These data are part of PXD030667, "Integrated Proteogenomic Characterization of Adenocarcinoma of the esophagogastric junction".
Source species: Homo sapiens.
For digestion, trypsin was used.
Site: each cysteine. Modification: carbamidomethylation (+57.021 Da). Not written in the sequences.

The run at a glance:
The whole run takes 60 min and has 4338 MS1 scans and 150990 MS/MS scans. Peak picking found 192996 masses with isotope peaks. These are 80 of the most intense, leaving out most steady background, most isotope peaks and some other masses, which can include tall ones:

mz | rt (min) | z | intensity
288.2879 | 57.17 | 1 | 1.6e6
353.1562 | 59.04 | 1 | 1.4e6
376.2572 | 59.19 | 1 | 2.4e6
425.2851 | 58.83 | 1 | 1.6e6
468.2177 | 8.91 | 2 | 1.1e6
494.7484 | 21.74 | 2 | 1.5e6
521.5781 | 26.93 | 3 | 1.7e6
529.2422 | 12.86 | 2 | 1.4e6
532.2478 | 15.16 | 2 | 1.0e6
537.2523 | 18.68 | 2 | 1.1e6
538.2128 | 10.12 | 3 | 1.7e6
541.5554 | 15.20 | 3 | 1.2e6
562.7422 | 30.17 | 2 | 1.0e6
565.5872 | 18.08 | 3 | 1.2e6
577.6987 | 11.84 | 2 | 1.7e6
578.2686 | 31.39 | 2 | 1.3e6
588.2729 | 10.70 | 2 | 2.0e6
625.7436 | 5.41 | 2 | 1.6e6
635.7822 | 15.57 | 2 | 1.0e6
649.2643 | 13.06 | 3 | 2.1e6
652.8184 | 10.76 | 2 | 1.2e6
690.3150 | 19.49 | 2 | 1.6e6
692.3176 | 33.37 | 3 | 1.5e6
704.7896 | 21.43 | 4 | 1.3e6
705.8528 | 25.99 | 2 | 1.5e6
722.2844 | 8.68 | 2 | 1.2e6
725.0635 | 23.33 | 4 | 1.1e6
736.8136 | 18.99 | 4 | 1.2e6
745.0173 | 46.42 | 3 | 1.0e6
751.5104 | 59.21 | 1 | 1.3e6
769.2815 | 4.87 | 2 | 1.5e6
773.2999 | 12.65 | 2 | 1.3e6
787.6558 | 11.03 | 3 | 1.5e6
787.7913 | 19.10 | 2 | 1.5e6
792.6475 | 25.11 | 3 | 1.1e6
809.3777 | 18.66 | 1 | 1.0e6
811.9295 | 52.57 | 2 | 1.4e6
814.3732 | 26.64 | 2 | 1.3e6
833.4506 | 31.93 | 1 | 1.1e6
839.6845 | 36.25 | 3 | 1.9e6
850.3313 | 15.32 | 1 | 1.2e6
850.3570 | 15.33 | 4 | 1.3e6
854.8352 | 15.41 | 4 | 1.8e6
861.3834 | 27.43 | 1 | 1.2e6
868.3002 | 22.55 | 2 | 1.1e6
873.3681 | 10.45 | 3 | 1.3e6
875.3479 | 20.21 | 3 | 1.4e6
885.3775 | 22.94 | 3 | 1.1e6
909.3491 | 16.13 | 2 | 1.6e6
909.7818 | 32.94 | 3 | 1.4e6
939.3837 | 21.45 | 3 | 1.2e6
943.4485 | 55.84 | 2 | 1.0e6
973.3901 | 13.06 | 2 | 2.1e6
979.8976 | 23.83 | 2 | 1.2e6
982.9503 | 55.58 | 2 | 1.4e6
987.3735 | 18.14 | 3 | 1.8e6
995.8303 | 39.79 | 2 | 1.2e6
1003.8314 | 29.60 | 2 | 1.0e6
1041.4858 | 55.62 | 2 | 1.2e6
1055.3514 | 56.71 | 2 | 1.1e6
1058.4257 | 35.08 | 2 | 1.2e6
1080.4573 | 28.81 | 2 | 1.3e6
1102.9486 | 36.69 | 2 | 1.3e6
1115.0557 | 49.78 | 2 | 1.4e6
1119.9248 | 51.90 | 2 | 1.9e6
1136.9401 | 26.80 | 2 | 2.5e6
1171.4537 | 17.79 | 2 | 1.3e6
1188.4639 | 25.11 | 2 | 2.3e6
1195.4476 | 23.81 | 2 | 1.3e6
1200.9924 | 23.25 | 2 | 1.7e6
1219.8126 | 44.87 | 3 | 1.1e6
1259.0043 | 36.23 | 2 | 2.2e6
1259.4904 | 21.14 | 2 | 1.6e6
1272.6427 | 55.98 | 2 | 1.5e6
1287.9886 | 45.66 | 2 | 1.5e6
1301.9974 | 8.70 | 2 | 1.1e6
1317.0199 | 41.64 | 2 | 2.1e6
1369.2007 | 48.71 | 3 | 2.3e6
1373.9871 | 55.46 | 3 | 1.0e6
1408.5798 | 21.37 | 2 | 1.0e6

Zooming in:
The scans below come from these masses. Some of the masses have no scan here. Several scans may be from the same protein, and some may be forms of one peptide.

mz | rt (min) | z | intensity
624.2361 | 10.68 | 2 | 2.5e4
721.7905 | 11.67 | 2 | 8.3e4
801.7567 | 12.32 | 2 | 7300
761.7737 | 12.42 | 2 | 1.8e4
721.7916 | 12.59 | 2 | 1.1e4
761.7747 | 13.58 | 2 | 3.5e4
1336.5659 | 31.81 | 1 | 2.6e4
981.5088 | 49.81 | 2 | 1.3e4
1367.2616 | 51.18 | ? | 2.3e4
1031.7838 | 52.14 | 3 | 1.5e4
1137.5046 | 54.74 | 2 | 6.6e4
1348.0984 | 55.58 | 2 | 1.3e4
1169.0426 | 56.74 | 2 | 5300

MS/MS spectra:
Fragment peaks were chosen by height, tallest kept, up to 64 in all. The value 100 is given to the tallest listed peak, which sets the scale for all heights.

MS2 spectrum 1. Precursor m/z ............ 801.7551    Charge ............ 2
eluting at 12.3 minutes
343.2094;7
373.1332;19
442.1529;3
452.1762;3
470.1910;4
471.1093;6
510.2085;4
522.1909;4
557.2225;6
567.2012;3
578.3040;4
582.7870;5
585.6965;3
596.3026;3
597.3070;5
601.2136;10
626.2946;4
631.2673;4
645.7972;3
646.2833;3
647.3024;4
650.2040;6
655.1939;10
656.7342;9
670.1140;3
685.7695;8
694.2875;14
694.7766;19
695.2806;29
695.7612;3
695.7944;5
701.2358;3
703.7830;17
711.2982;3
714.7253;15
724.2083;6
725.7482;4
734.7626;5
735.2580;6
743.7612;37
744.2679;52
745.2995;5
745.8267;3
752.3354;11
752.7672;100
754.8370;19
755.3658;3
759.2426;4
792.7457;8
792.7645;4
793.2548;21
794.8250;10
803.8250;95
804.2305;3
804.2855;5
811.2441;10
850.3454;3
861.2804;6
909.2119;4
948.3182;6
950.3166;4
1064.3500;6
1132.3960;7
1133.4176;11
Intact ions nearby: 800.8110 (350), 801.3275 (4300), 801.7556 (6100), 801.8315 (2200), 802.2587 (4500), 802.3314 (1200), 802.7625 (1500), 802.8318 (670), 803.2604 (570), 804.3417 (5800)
Explained peaks:
y3	343.21
y4	510.21
y6	694.29
y7	861.28
y8	948.32
y10	1132.40
y11++	650.20
y12++	714.73
b4	471.11
b6	655.19
y8-H3PO4	850.35
y11-H3PO4++	601.21
b4-H3PO4	373.13
b5-H3PO4	470.19
b6-H3PO4	557.22
b7-H2O	724.21
b8-H3PO4	811.24
p-H3PO4++	752.77
p-H2O++	792.75
Interpretation: SSES(ph)PSSS(ph)PSS(ph)PAR
Estimated probability: 90%
Alternatives: SSES(ph)PSS(ph)SPSS(ph)PAR - 5%
The fragments leave the site open.
From: Protein DOP1B (DOP1B, Q9Y3R5)

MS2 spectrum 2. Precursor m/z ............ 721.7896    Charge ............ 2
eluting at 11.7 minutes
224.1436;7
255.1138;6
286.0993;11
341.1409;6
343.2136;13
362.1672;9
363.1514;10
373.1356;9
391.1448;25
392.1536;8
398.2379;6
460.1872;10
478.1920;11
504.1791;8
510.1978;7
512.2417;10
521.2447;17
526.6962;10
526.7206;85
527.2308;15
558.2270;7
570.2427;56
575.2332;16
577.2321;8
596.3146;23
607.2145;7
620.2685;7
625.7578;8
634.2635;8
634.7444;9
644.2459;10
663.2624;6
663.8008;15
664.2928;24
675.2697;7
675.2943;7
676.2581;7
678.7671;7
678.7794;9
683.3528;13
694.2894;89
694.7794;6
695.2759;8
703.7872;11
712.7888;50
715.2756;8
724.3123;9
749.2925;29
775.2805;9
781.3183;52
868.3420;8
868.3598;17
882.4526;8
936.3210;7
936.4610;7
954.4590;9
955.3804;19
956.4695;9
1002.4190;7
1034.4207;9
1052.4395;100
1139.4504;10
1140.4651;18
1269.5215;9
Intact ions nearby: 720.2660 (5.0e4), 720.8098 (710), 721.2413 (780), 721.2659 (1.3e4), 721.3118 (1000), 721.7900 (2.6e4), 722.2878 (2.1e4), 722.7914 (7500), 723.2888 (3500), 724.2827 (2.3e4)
Compared with scan 1, the neutral mass is about 159.93 Da lighter. The peaks in common include that scan's y3, y4 and y6. Moved by the same mass, divided by the ion's charge: scan 1's y11++ to 570.24.
Explained peaks:
y3	343.21
y4	510.20
y6	694.29
y7	781.32
y8	868.36
y9	955.38
y9++	478.19
y10	1052.44
y10++	526.72
y11	1139.45
y11++	570.24
b4	391.14
b6	575.23
b8	749.29
y6-H3PO4	596.31
y7-H3PO4	683.35
y10-H3PO4	954.46
y10-H2O	1034.42
y11-H3PO4++	521.24
y12-H2O++	625.76
b3-H2O	286.10
b4-H2O	373.14
b7-H2O	644.25
b11-H3PO4	1002.42
a4	363.15
p-H2O++	712.79
Interpretation: SSESPSSSPSS(ph)PAR
Estimated probability: 90%
Alternatives: SSESPSSSPS(ph)SPAR - 10%
The fragments leave the site open.
From: Protein DOP1B (DOP1B, Q9Y3R5)

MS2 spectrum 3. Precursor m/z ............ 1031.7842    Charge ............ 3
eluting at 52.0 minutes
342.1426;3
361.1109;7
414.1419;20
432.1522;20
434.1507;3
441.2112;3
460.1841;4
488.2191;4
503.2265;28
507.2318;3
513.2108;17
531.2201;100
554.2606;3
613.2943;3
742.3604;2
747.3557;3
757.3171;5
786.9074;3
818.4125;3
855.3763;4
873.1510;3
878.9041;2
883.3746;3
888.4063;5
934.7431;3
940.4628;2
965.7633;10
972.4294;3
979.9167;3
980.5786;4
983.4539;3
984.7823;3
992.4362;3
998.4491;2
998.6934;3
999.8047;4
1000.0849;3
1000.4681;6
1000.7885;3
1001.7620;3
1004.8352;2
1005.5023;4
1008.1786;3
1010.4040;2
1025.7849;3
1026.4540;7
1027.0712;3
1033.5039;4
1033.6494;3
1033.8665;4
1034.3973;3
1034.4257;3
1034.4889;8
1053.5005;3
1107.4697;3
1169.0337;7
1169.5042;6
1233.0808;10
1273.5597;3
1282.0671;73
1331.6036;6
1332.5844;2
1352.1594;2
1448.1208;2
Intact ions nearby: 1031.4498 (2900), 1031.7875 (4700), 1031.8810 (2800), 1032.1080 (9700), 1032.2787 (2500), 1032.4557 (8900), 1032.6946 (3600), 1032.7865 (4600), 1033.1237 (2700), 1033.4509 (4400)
Explained peaks:
y12++	747.36
y20++	1169.03
y22++	1282.07
y23++	1331.60
b3	361.11
b4	432.15
b5	531.22
b7	757.32
y22-H3PO4++	1233.08
y22-NH3++	1273.56
b4-H2O	414.14
b5-H2O	513.21
a5	503.23
p-H2O+++	1025.78
Interpretation: EACAVPEPQESGSEEHLPLS(ph)QFTTVDR
Estimated probability: 30%
Alternatives: EACAVPEPQESGSEEHLPLSQFT(ph)TVDR - 15%; EACAVPEPQESGSEEHLPLSQFTT(ph)VDR - 10%; another sequence or form - 45%
The fragments leave the site open.
From: Protein DOP1B (DOP1B, Q9Y3R5), if the peptide is right

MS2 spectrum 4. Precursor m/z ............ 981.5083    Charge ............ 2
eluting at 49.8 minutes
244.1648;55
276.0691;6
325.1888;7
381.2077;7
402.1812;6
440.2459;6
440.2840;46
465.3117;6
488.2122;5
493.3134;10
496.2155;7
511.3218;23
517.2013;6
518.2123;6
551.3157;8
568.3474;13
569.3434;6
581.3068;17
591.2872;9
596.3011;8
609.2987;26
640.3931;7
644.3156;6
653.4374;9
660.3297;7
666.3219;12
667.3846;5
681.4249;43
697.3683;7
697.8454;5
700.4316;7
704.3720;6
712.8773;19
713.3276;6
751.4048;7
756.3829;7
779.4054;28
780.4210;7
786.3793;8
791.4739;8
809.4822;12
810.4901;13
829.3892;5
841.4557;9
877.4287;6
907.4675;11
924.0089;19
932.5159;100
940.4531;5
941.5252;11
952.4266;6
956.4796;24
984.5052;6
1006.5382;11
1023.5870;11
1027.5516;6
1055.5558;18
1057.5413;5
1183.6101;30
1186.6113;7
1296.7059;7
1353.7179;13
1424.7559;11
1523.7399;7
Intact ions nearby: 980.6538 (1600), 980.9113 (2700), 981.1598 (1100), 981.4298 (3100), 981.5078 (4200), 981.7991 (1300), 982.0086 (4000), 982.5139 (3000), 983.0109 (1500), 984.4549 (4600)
Explained peaks:
y2	244.16
y4	440.28
y5	568.35
y6	681.42
y7	841.46
y8	956.48
y9	1055.56
y10	1183.61
y11	1296.71
y12	1353.72
b4	496.22
b5	609.30
b6	666.32
b7	779.41
b8	907.47
b9	1006.54
b12++	697.85
y5-NH3	551.32
b5-H3PO4	511.32
b5-H2O	591.29
b8-H3PO4	809.48
b10-H3PO4	1023.59
b13-H3PO4	1424.76
b13-H3PO4++	712.88
a5	581.31
p-H3PO4++	932.52
int(QPV)	325.19
int(CIQ)	402.18
Interpretation: KLS(ph)SIGIQVDCIQPVPK
Estimated probability: 80%
Alternatives: KLSS(ph)IGIQVDCIQPVPK - 15%
The fragments leave the site open.
From: Disks large-associated protein 4 (DLGAP4, Q9Y2H0)

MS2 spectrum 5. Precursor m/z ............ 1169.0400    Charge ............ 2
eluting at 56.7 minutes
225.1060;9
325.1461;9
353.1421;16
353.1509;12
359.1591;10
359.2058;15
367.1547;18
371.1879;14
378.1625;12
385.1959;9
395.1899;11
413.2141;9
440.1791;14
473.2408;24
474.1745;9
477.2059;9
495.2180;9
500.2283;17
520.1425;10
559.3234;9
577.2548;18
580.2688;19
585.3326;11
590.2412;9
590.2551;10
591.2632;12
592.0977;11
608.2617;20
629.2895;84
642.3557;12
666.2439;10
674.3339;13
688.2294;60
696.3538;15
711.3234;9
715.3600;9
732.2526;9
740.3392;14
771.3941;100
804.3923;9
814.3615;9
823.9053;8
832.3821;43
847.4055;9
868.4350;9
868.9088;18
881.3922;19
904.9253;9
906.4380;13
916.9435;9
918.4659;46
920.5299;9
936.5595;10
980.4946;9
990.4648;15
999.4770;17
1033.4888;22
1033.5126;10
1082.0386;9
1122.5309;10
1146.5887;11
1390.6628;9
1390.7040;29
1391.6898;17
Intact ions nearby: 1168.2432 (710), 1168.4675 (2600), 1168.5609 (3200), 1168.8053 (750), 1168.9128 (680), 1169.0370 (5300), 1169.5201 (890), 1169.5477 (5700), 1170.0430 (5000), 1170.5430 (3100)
Explained peaks:
y3	359.21
y6	674.33
y7	771.39
y8	918.47
y9	1033.49
y10	1146.59
y12	1390.70
y19-H3PO4++	999.48
int(PFLD)	473.24
Interpretation: QLPADSPGT(ph)PFLDFPVTDSPR
Estimated probability: 50%
Alternatives: QLPADS(ph)PGTPFLDFPVTDSPR - 40%
The fragments leave the site open.
From: Protein DOP1B (DOP1B, Q9Y3R5)

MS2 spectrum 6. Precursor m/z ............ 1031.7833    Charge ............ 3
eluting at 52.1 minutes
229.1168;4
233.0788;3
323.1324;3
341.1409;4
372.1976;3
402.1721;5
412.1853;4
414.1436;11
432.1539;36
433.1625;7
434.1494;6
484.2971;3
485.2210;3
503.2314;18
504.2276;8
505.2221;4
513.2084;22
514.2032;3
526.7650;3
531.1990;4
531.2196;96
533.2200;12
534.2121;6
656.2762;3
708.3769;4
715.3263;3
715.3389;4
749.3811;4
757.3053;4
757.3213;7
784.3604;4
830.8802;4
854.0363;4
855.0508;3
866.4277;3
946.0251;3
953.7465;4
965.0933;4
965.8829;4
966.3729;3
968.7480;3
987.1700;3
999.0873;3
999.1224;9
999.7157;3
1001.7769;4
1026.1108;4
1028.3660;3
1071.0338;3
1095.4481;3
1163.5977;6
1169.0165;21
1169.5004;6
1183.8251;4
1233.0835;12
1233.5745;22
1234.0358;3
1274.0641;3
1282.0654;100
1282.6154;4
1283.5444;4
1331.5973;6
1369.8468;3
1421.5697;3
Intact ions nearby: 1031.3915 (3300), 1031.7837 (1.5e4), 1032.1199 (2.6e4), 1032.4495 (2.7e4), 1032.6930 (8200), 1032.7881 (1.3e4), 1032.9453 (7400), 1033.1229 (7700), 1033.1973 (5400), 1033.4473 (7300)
Explained peaks:
y7	866.43
y10	1163.60
y20++	1169.02
y22++	1282.07
y23++	1331.60
y25+++	965.09
b4	432.15
b5	531.22
b7	757.32
b17++	965.88
y22-H3PO4++	1233.08
y23-H3PO4++	1282.62
b4-H2O	414.14
b5-H2O	513.21
p-H3PO4+++	999.12
p-NH3+++	1026.11
y22-H3PO4++ M+1	1233.57
Interpretation: EACAVPEPQES(ph)GSEEHLPLSQFTTVDR
Estimated probability: 30%
Alternatives: EACAVPEPQESGS(ph)EEHLPLSQFTTVDR - 25%; another sequence or form - 45%
The fragments leave the site open.
From: Protein DOP1B (DOP1B, Q9Y3R5), if the peptide is right

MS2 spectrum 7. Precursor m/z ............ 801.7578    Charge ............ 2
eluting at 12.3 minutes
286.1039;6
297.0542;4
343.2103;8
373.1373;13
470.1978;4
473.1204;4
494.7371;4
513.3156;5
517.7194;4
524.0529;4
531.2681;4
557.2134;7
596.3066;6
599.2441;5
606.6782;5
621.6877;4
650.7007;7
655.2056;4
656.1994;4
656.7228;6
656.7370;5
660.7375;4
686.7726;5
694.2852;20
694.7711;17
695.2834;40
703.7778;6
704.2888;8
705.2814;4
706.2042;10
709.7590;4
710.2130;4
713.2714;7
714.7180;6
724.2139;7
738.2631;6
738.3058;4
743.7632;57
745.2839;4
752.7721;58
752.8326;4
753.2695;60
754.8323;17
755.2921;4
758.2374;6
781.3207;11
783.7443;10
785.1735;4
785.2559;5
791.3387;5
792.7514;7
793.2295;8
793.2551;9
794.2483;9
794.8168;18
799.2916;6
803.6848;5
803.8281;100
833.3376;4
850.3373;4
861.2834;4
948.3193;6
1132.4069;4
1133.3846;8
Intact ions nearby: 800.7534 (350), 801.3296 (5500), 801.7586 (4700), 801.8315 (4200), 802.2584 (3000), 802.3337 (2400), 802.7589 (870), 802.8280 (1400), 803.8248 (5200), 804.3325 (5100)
Explained peaks:
y3	343.21
y6	694.29
y7	781.32
y8	948.32
y10	1132.41
y12++	714.72
y13++	758.24
b6	655.21
y6-H3PO4	596.31
y8-H3PO4	850.34
y10-H3PO4++	517.72
y12-NH3++	706.20
b3-H2O	286.10
b4-H3PO4	373.14
b6-H3PO4	557.21
b7-H3PO4	724.21
p-H3PO4++	752.77
p-H2O++	792.75
p-NH3++	793.26
p-H3PO4++ M+1	753.27
Interpretation: SSES(ph)PSS(ph)SPSS(ph)PAR
Estimated probability: 35%
Alternatives: SSES(ph)PSSS(ph)PSS(ph)PAR - 25%; SSES(ph)PSS(ph)SPS(ph)SPAR - 10%; SSES(ph)PSSS(ph)PS(ph)SPAR - 5%; another sequence or form - 25%
The fragments leave the site open.
From: Protein DOP1B (DOP1B, Q9Y3R5), if the peptide is right

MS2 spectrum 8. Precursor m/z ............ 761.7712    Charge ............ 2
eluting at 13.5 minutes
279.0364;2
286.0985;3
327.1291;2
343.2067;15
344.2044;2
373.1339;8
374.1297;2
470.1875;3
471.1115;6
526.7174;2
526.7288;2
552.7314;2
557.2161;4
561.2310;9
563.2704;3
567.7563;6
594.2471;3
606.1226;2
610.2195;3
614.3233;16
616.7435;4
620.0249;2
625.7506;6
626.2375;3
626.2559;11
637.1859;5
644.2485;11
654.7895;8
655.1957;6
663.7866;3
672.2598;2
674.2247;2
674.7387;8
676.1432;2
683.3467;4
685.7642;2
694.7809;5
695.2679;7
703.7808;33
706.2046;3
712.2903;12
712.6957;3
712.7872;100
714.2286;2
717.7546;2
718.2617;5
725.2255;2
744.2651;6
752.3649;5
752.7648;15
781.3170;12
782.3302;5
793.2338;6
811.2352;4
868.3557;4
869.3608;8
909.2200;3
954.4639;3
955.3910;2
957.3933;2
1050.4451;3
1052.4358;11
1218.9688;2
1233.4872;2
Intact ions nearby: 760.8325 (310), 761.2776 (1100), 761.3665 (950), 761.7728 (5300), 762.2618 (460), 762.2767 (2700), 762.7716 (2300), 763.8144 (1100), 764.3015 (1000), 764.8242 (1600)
Relative to scan 2, the neutral mass is about 79.96 Da heavier. Recurring here: scan 2's y3, y7, y8, y9, y10 and y10++. Shifted by that mass, divided by the ion's charge: scan 2's b4 to 471.11, b6 to 655.20, y11++ to 610.22.
Explained peaks:
y3	343.21
y6	614.32
y7	781.32
y8	868.36
y9	955.39
y10	1052.44
y10++	526.73
y11++	610.22
y12++	674.74
y13++	718.26
b4	471.11
b6	655.20
b8	909.22
y7-H3PO4	683.35
y10-H3PO4	954.46
y11-H3PO4++	561.23
y12-H3PO4++	625.75
b3-H2O	286.10
b4-H3PO4	373.13
b5-H3PO4	470.19
b6-H3PO4	557.22
b6-H2O	637.19
b7-H3PO4	644.25
b8-H3PO4	811.24
p-H3PO4++	712.79
p-H2O++	752.76
Interpretation: SSES(ph)PSSS(ph)PSSPAR
Estimated probability: 99%
Alternatives: nothing close
From: Protein DOP1B (DOP1B, Q9Y3R5)

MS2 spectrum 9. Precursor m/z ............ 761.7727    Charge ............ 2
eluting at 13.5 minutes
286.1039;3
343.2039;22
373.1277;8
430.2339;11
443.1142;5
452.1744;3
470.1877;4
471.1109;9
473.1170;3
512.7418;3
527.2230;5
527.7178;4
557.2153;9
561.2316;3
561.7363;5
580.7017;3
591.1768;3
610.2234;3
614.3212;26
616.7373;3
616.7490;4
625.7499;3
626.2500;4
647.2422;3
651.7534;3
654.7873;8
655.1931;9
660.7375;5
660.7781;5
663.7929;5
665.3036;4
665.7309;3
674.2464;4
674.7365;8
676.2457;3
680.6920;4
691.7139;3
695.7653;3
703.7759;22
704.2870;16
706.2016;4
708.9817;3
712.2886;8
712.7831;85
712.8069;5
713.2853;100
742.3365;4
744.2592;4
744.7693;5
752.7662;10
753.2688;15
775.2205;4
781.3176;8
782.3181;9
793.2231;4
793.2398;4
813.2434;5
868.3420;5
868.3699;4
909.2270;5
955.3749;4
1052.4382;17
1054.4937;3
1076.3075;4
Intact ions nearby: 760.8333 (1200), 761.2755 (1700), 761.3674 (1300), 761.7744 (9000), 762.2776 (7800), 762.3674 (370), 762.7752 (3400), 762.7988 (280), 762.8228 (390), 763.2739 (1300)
The same precursor as scan 8 and at about the same time. Shared peaks include scan 8's y3, y6, y7, y8, y9, y10, y11++ and y12++.
Explained peaks:
y3	343.20
y4	430.23
y6	614.32
y7	781.32
y8	868.37
y9	955.37
y10	1052.44
y11++	610.22
y12++	674.74
b4	471.11
b6	655.19
b8	909.23
y11-H3PO4++	561.23
y12-H3PO4++	625.75
y12-H2O++	665.73
b3-H2O	286.10
b4-H3PO4	373.13
b5-H3PO4	470.19
b6-H3PO4	557.22
a4	443.11
p-H3PO4++	712.78
p-H2O++	752.77
p-NH3++	753.27
y12-H3PO4++ M+1	626.25
p-H3PO4++ M+1	713.29
Interpretation: SSES(ph)PSSS(ph)PSSPAR
Estimated probability: 98%
Alternatives: nothing close
From: Protein DOP1B (DOP1B, Q9Y3R5)

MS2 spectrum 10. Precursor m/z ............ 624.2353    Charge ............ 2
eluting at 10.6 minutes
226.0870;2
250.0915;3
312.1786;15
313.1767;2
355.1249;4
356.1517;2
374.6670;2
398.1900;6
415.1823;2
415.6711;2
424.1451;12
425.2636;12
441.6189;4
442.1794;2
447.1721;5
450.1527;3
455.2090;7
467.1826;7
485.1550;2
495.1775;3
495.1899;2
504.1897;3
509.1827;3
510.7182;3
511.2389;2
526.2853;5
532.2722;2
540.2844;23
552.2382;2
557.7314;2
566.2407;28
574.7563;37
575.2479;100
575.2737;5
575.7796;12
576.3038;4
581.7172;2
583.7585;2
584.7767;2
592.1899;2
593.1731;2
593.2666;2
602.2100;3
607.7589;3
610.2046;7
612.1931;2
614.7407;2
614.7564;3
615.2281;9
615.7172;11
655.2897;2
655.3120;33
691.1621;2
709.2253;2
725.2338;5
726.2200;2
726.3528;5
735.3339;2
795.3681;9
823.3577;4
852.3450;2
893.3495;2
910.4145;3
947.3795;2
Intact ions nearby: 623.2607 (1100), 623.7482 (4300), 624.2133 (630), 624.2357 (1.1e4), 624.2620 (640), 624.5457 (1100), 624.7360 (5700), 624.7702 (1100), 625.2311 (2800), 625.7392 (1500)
Explained peaks:
y2	312.18
y3	425.26
y4	540.28
y5	655.31
y6	726.35
y7	893.35
y7++	447.17
b3	355.12
y7-H3PO4	795.37
y7-H3PO4++	398.19
y8-H3PO4++	455.21
y8-H2O++	495.19
b4-H3PO4	424.15
b5-H3PO4	495.18
b6-H3PO4	610.20
b6-NH3	691.16
b7-H3PO4	725.23
p-H3PO4++	575.25
p-H2O++	615.23
p-NH3++	615.72
int(ADDL)	415.18
Interpretation: (pyro)-QENS(ph)ADDLHR
Estimated probability: 99%
Alternatives: nothing close
From: Protein DOP1B (DOP1B, Q9Y3R5)

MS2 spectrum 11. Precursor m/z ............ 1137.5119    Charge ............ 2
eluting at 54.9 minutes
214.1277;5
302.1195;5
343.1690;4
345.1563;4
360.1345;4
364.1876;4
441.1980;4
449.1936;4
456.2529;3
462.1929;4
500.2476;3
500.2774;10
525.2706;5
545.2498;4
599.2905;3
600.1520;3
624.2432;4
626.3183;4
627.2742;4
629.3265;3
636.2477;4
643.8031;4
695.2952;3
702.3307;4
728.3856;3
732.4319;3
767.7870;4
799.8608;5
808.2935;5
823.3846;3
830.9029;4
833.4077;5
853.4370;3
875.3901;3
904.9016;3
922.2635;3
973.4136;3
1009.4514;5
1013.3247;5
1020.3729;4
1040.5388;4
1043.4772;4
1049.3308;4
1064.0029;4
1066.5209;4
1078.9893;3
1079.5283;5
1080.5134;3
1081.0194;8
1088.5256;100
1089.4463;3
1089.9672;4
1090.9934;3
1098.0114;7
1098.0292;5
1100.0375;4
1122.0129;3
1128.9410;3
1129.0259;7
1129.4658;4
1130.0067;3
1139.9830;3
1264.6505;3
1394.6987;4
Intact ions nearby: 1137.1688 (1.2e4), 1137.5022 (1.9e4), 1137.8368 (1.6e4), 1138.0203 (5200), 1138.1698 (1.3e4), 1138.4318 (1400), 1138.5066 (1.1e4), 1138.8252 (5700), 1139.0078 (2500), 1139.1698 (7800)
Explained peaks:
y4	500.28
y6	728.39
y10	1264.65
b2	214.13
b3	343.17
b4	456.25
b5-H3PO4	525.27
p-H3PO4++	1088.53
Interpretation: RGELS(ph)EEELPYYVELPDR
Estimated probability: 60%
Alternatives: another sequence or form - 40%
From: Protein DOP1B (DOP1B, Q9Y3R5), if the peptide is right

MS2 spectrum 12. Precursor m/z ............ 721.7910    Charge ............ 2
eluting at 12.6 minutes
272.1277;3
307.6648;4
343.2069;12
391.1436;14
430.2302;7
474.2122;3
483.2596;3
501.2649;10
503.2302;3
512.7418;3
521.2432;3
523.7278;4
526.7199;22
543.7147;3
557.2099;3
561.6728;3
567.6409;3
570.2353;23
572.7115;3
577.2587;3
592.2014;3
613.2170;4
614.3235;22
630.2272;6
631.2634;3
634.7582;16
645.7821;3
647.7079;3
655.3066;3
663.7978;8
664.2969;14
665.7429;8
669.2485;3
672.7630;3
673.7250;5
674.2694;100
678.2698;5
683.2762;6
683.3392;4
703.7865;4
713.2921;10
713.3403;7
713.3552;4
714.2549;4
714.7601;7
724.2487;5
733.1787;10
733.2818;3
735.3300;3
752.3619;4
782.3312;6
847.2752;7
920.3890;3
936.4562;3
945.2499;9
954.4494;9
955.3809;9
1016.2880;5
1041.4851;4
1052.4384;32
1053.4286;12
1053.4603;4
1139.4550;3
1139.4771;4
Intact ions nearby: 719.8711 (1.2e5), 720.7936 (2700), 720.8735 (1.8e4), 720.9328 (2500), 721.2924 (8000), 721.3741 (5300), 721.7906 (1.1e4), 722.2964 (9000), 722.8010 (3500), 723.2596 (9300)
The same precursor as scan 2. A modification may sit on another residue here, which would move the fragments between the two sites. Shared peaks include that scan's b4, y3, y9, y10, y10++ and y11++.
Explained peaks:
y3	343.21
y6	614.32
y9	955.38
y10	1052.44
y10++	526.72
y11	1139.48
y11++	570.24
y12++	634.76
y13++	678.27
b4	391.14
y7-H3PO4	683.34
y10-H3PO4	954.45
y11-H3PO4	1041.49
y11-H3PO4++	521.24
b6-H2O	557.21
Interpretation: SSESPSSS(ph)PSSPAR
Estimated probability: 80%
Alternatives: SSESPS(ph)SSPSSPAR - 10%; SSESPSS(ph)SPSSPAR - 5%
The fragments leave the site open.
From: Protein DOP1B (DOP1B, Q9Y3R5)

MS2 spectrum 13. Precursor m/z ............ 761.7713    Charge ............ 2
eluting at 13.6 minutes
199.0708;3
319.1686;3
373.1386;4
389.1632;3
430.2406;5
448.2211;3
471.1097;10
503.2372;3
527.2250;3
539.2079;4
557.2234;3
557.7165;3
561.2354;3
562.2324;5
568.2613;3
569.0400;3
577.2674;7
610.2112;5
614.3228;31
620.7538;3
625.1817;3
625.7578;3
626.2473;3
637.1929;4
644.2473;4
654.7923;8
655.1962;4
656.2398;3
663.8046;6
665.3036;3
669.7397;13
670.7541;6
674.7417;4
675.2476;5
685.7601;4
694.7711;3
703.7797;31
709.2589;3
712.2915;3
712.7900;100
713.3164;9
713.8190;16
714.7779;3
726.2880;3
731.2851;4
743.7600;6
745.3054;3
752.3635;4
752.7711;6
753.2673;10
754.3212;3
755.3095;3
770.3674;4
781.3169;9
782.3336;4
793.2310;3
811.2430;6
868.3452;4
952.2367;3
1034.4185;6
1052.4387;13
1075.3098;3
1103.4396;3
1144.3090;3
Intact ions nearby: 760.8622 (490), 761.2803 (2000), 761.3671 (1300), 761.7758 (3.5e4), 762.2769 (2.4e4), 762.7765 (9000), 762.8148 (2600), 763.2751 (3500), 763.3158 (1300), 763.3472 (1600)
The same precursor as scan 8 and at about the same time. Recurring here: that scan's b4, b6, y6, y7, y8, y10, y11++ and y12++.
Explained peaks:
y4	430.24
y6	614.32
y7	781.32
y8	868.35
y10	1052.44
y11++	610.21
y12++	674.74
b4	471.11
b6	655.20
y8-H3PO4	770.37
y10-H2O	1034.42
y11-H3PO4++	561.24
y12-H3PO4++	625.76
y13-H2O++	709.26
b4-H3PO4	373.14
b6-H3PO4	557.22
b6-H2O	637.19
b7-H3PO4	644.25
b8-H3PO4	811.24
b10-H2O	1075.31
p-H3PO4++	712.79
p-H2O++	752.77
p-NH3++	753.27
y12++ M+1	675.25
Interpretation: SSES(ph)PSSS(ph)PSSPAR
Estimated probability: 98%
Alternatives: nothing close
From: Protein DOP1B (DOP1B, Q9Y3R5)

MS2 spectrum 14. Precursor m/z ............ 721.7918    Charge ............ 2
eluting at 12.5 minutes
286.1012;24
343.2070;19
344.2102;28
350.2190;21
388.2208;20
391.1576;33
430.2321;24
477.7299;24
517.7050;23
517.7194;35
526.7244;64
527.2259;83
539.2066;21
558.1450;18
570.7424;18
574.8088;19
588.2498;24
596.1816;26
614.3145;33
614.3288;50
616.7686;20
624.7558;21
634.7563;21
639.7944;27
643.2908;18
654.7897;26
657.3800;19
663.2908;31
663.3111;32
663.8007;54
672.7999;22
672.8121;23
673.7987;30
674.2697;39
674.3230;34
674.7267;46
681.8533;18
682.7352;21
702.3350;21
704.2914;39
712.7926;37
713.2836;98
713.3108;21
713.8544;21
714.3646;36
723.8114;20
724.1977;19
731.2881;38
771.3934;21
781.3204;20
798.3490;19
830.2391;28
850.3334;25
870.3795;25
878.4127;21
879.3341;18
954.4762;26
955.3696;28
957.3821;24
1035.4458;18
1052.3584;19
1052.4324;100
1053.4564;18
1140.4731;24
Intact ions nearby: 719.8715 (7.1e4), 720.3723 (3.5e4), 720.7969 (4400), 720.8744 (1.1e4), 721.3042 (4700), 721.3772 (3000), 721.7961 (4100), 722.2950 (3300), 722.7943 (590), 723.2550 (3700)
Same precursor as scan 2. A modification may sit on another residue here, which would move the fragments between the two sites. Recurring here: scan 2's y3, y7, y9, y10 and y10++.
Explained peaks:
y3	343.21
y4	430.23
y6	614.33
y7	781.32
y7++	391.16
y9	955.37
y10	1052.43
y10++	526.72
y12++	634.76
y8-H2O	850.33
y10-H3PO4	954.48
y10-H3PO4++	477.73
y10-H2O++	517.72
b3-H2O	286.10
b8-H3PO4	731.29
p-H3PO4++	672.80
p-H2O++	712.79
p-NH3++	713.28
y10++ M+1	527.23
Interpretation: SSESPSSS(ph)PSSPAR
Estimated probability: 85%
Alternatives: another sequence or form - 15%
From: Protein DOP1B (DOP1B, Q9Y3R5)

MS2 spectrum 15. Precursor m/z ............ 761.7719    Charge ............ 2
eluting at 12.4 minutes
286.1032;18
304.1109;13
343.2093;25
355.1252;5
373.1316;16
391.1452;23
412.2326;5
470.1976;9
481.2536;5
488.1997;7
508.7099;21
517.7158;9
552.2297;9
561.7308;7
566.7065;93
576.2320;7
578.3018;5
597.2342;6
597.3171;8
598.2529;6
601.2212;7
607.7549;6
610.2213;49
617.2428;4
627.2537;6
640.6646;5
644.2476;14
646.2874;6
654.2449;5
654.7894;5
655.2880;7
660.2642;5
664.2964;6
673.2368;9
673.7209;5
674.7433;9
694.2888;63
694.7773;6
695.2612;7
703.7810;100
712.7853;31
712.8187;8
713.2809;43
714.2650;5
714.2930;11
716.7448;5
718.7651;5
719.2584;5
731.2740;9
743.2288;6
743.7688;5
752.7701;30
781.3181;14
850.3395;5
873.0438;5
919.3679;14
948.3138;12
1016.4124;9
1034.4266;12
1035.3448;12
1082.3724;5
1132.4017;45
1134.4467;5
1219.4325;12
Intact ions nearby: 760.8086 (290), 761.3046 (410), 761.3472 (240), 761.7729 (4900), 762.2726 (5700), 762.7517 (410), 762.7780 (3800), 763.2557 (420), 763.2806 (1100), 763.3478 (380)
Same precursor as scan 13. A modification may sit on another residue here, which would move the fragments between the two sites. Recurring here: scan 13's y7, y11++ and y12++.
Explained peaks:
y3	343.21
y5	597.23
y6	694.29
y7	781.32
y8	948.31
y9	1035.34
y10	1132.40
y10++	566.71
y11	1219.43
y11++	610.22
y12++	674.74
b3	304.11
b4	391.15
b5	488.20
y4-H3PO4	412.23
y8-H3PO4	850.34
y10-H3PO4	1034.43
y10-H3PO4++	517.72
y11-H2O++	601.22
b3-H2O	286.10
b4-H2O	373.13
b7-H3PO4	644.25
b8-H3PO4	731.27
b11-H3PO4	1082.37
p-H3PO4++	712.79
p-H2O++	752.77
p-H3PO4++ M+1	713.28
Interpretation: SSESPSS(ph)SPSS(ph)PAR
Estimated probability: 75%
Alternatives: SSESPSSS(ph)PSS(ph)PAR - 10%; SSESPSS(ph)SPS(ph)SPAR - 5%
The fragments leave the site open.
From: Protein DOP1B (DOP1B, Q9Y3R5)

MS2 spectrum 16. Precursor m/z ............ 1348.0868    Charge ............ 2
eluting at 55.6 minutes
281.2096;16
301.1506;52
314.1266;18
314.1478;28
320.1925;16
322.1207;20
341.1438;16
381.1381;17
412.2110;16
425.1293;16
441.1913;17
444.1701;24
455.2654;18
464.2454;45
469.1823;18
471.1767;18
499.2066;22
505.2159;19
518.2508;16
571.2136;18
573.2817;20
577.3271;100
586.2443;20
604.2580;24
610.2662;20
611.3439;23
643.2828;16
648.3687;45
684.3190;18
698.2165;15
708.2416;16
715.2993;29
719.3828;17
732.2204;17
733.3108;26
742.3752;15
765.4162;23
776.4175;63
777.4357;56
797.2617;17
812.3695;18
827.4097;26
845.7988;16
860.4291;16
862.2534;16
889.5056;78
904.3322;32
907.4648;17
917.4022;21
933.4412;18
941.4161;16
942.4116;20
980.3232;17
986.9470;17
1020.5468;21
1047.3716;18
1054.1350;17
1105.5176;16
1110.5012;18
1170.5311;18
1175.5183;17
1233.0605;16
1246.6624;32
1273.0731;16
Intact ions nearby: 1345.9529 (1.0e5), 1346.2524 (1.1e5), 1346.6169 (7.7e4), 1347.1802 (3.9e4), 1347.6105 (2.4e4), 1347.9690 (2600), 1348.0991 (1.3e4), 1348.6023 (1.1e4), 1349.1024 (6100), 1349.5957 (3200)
Explained peaks:
y4	464.25
y5	577.33
y6	648.37
y7	776.42
y8	889.51
y11	1246.66
b3	301.15
b6	604.26
y20-H3PO4++	1105.52
b5-H2O	499.21
b6-H2O	586.24
b7-H2O	733.31
Interpretation: TQASESFSS(ph)DEEADLELQALTTSR
Estimated probability: 40%
Alternatives: TQASESFS(ph)SDEEADLELQALTTSR - 30%; TQASES(ph)FSSDEEADLELQALTTSR - 5%; TQAS(ph)ESFSSDEEADLELQALTTSR - 5%; another sequence or form - 20%
The fragments leave the site open.
From: Protein DOP1B (DOP1B, Q9Y3R5)

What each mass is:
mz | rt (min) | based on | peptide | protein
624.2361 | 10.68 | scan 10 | (pyro)-QENS(ph)ADDLHR | DOP1B
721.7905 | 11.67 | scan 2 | SSESPSSSPSS(ph)PAR (site uncertain) | DOP1B
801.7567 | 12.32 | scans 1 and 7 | SSES(ph)PSSS(ph)PSS(ph)PAR (site uncertain) | DOP1B
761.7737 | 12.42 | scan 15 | SSESPSS(ph)SPSS(ph)PAR (site uncertain) | DOP1B
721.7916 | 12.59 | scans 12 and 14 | SSESPSSS(ph)PSSPAR | DOP1B
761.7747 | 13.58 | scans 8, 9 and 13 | SSES(ph)PSSS(ph)PSSPAR | DOP1B
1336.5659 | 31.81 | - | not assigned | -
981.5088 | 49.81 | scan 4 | KLS(ph)SIGIQVDCIQPVPK (site uncertain) | DLGAP4
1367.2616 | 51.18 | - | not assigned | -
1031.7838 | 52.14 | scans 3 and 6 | EACAVPEPQES(ph)GSEEHLPLSQFTTVDR (only a guess) | DOP1B, if the peptide is right
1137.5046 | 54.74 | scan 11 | RGELS(ph)EEELPYYVELPDR (uncertain) | DOP1B, if the peptide is right
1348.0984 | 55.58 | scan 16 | TQASESFSS(ph)DEEADLELQALTTSR (site uncertain) | DOP1B
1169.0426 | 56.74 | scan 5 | QLPADSPGT(ph)PFLDFPVTDSPR (site uncertain) | DOP1B

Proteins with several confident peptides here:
- Scans 1, 2, 5, 8, 9, 10, 12, 13, 14, 15 and 16: 4 peptides of Protein DOP1B (DOP1B, Q9Y3R5). These scans cover residues 711-724, 1018-1027, 1186-1209 and 2259-2279 of its 2298 residues. Scans 3, 6, 7 and 11 may belong here too.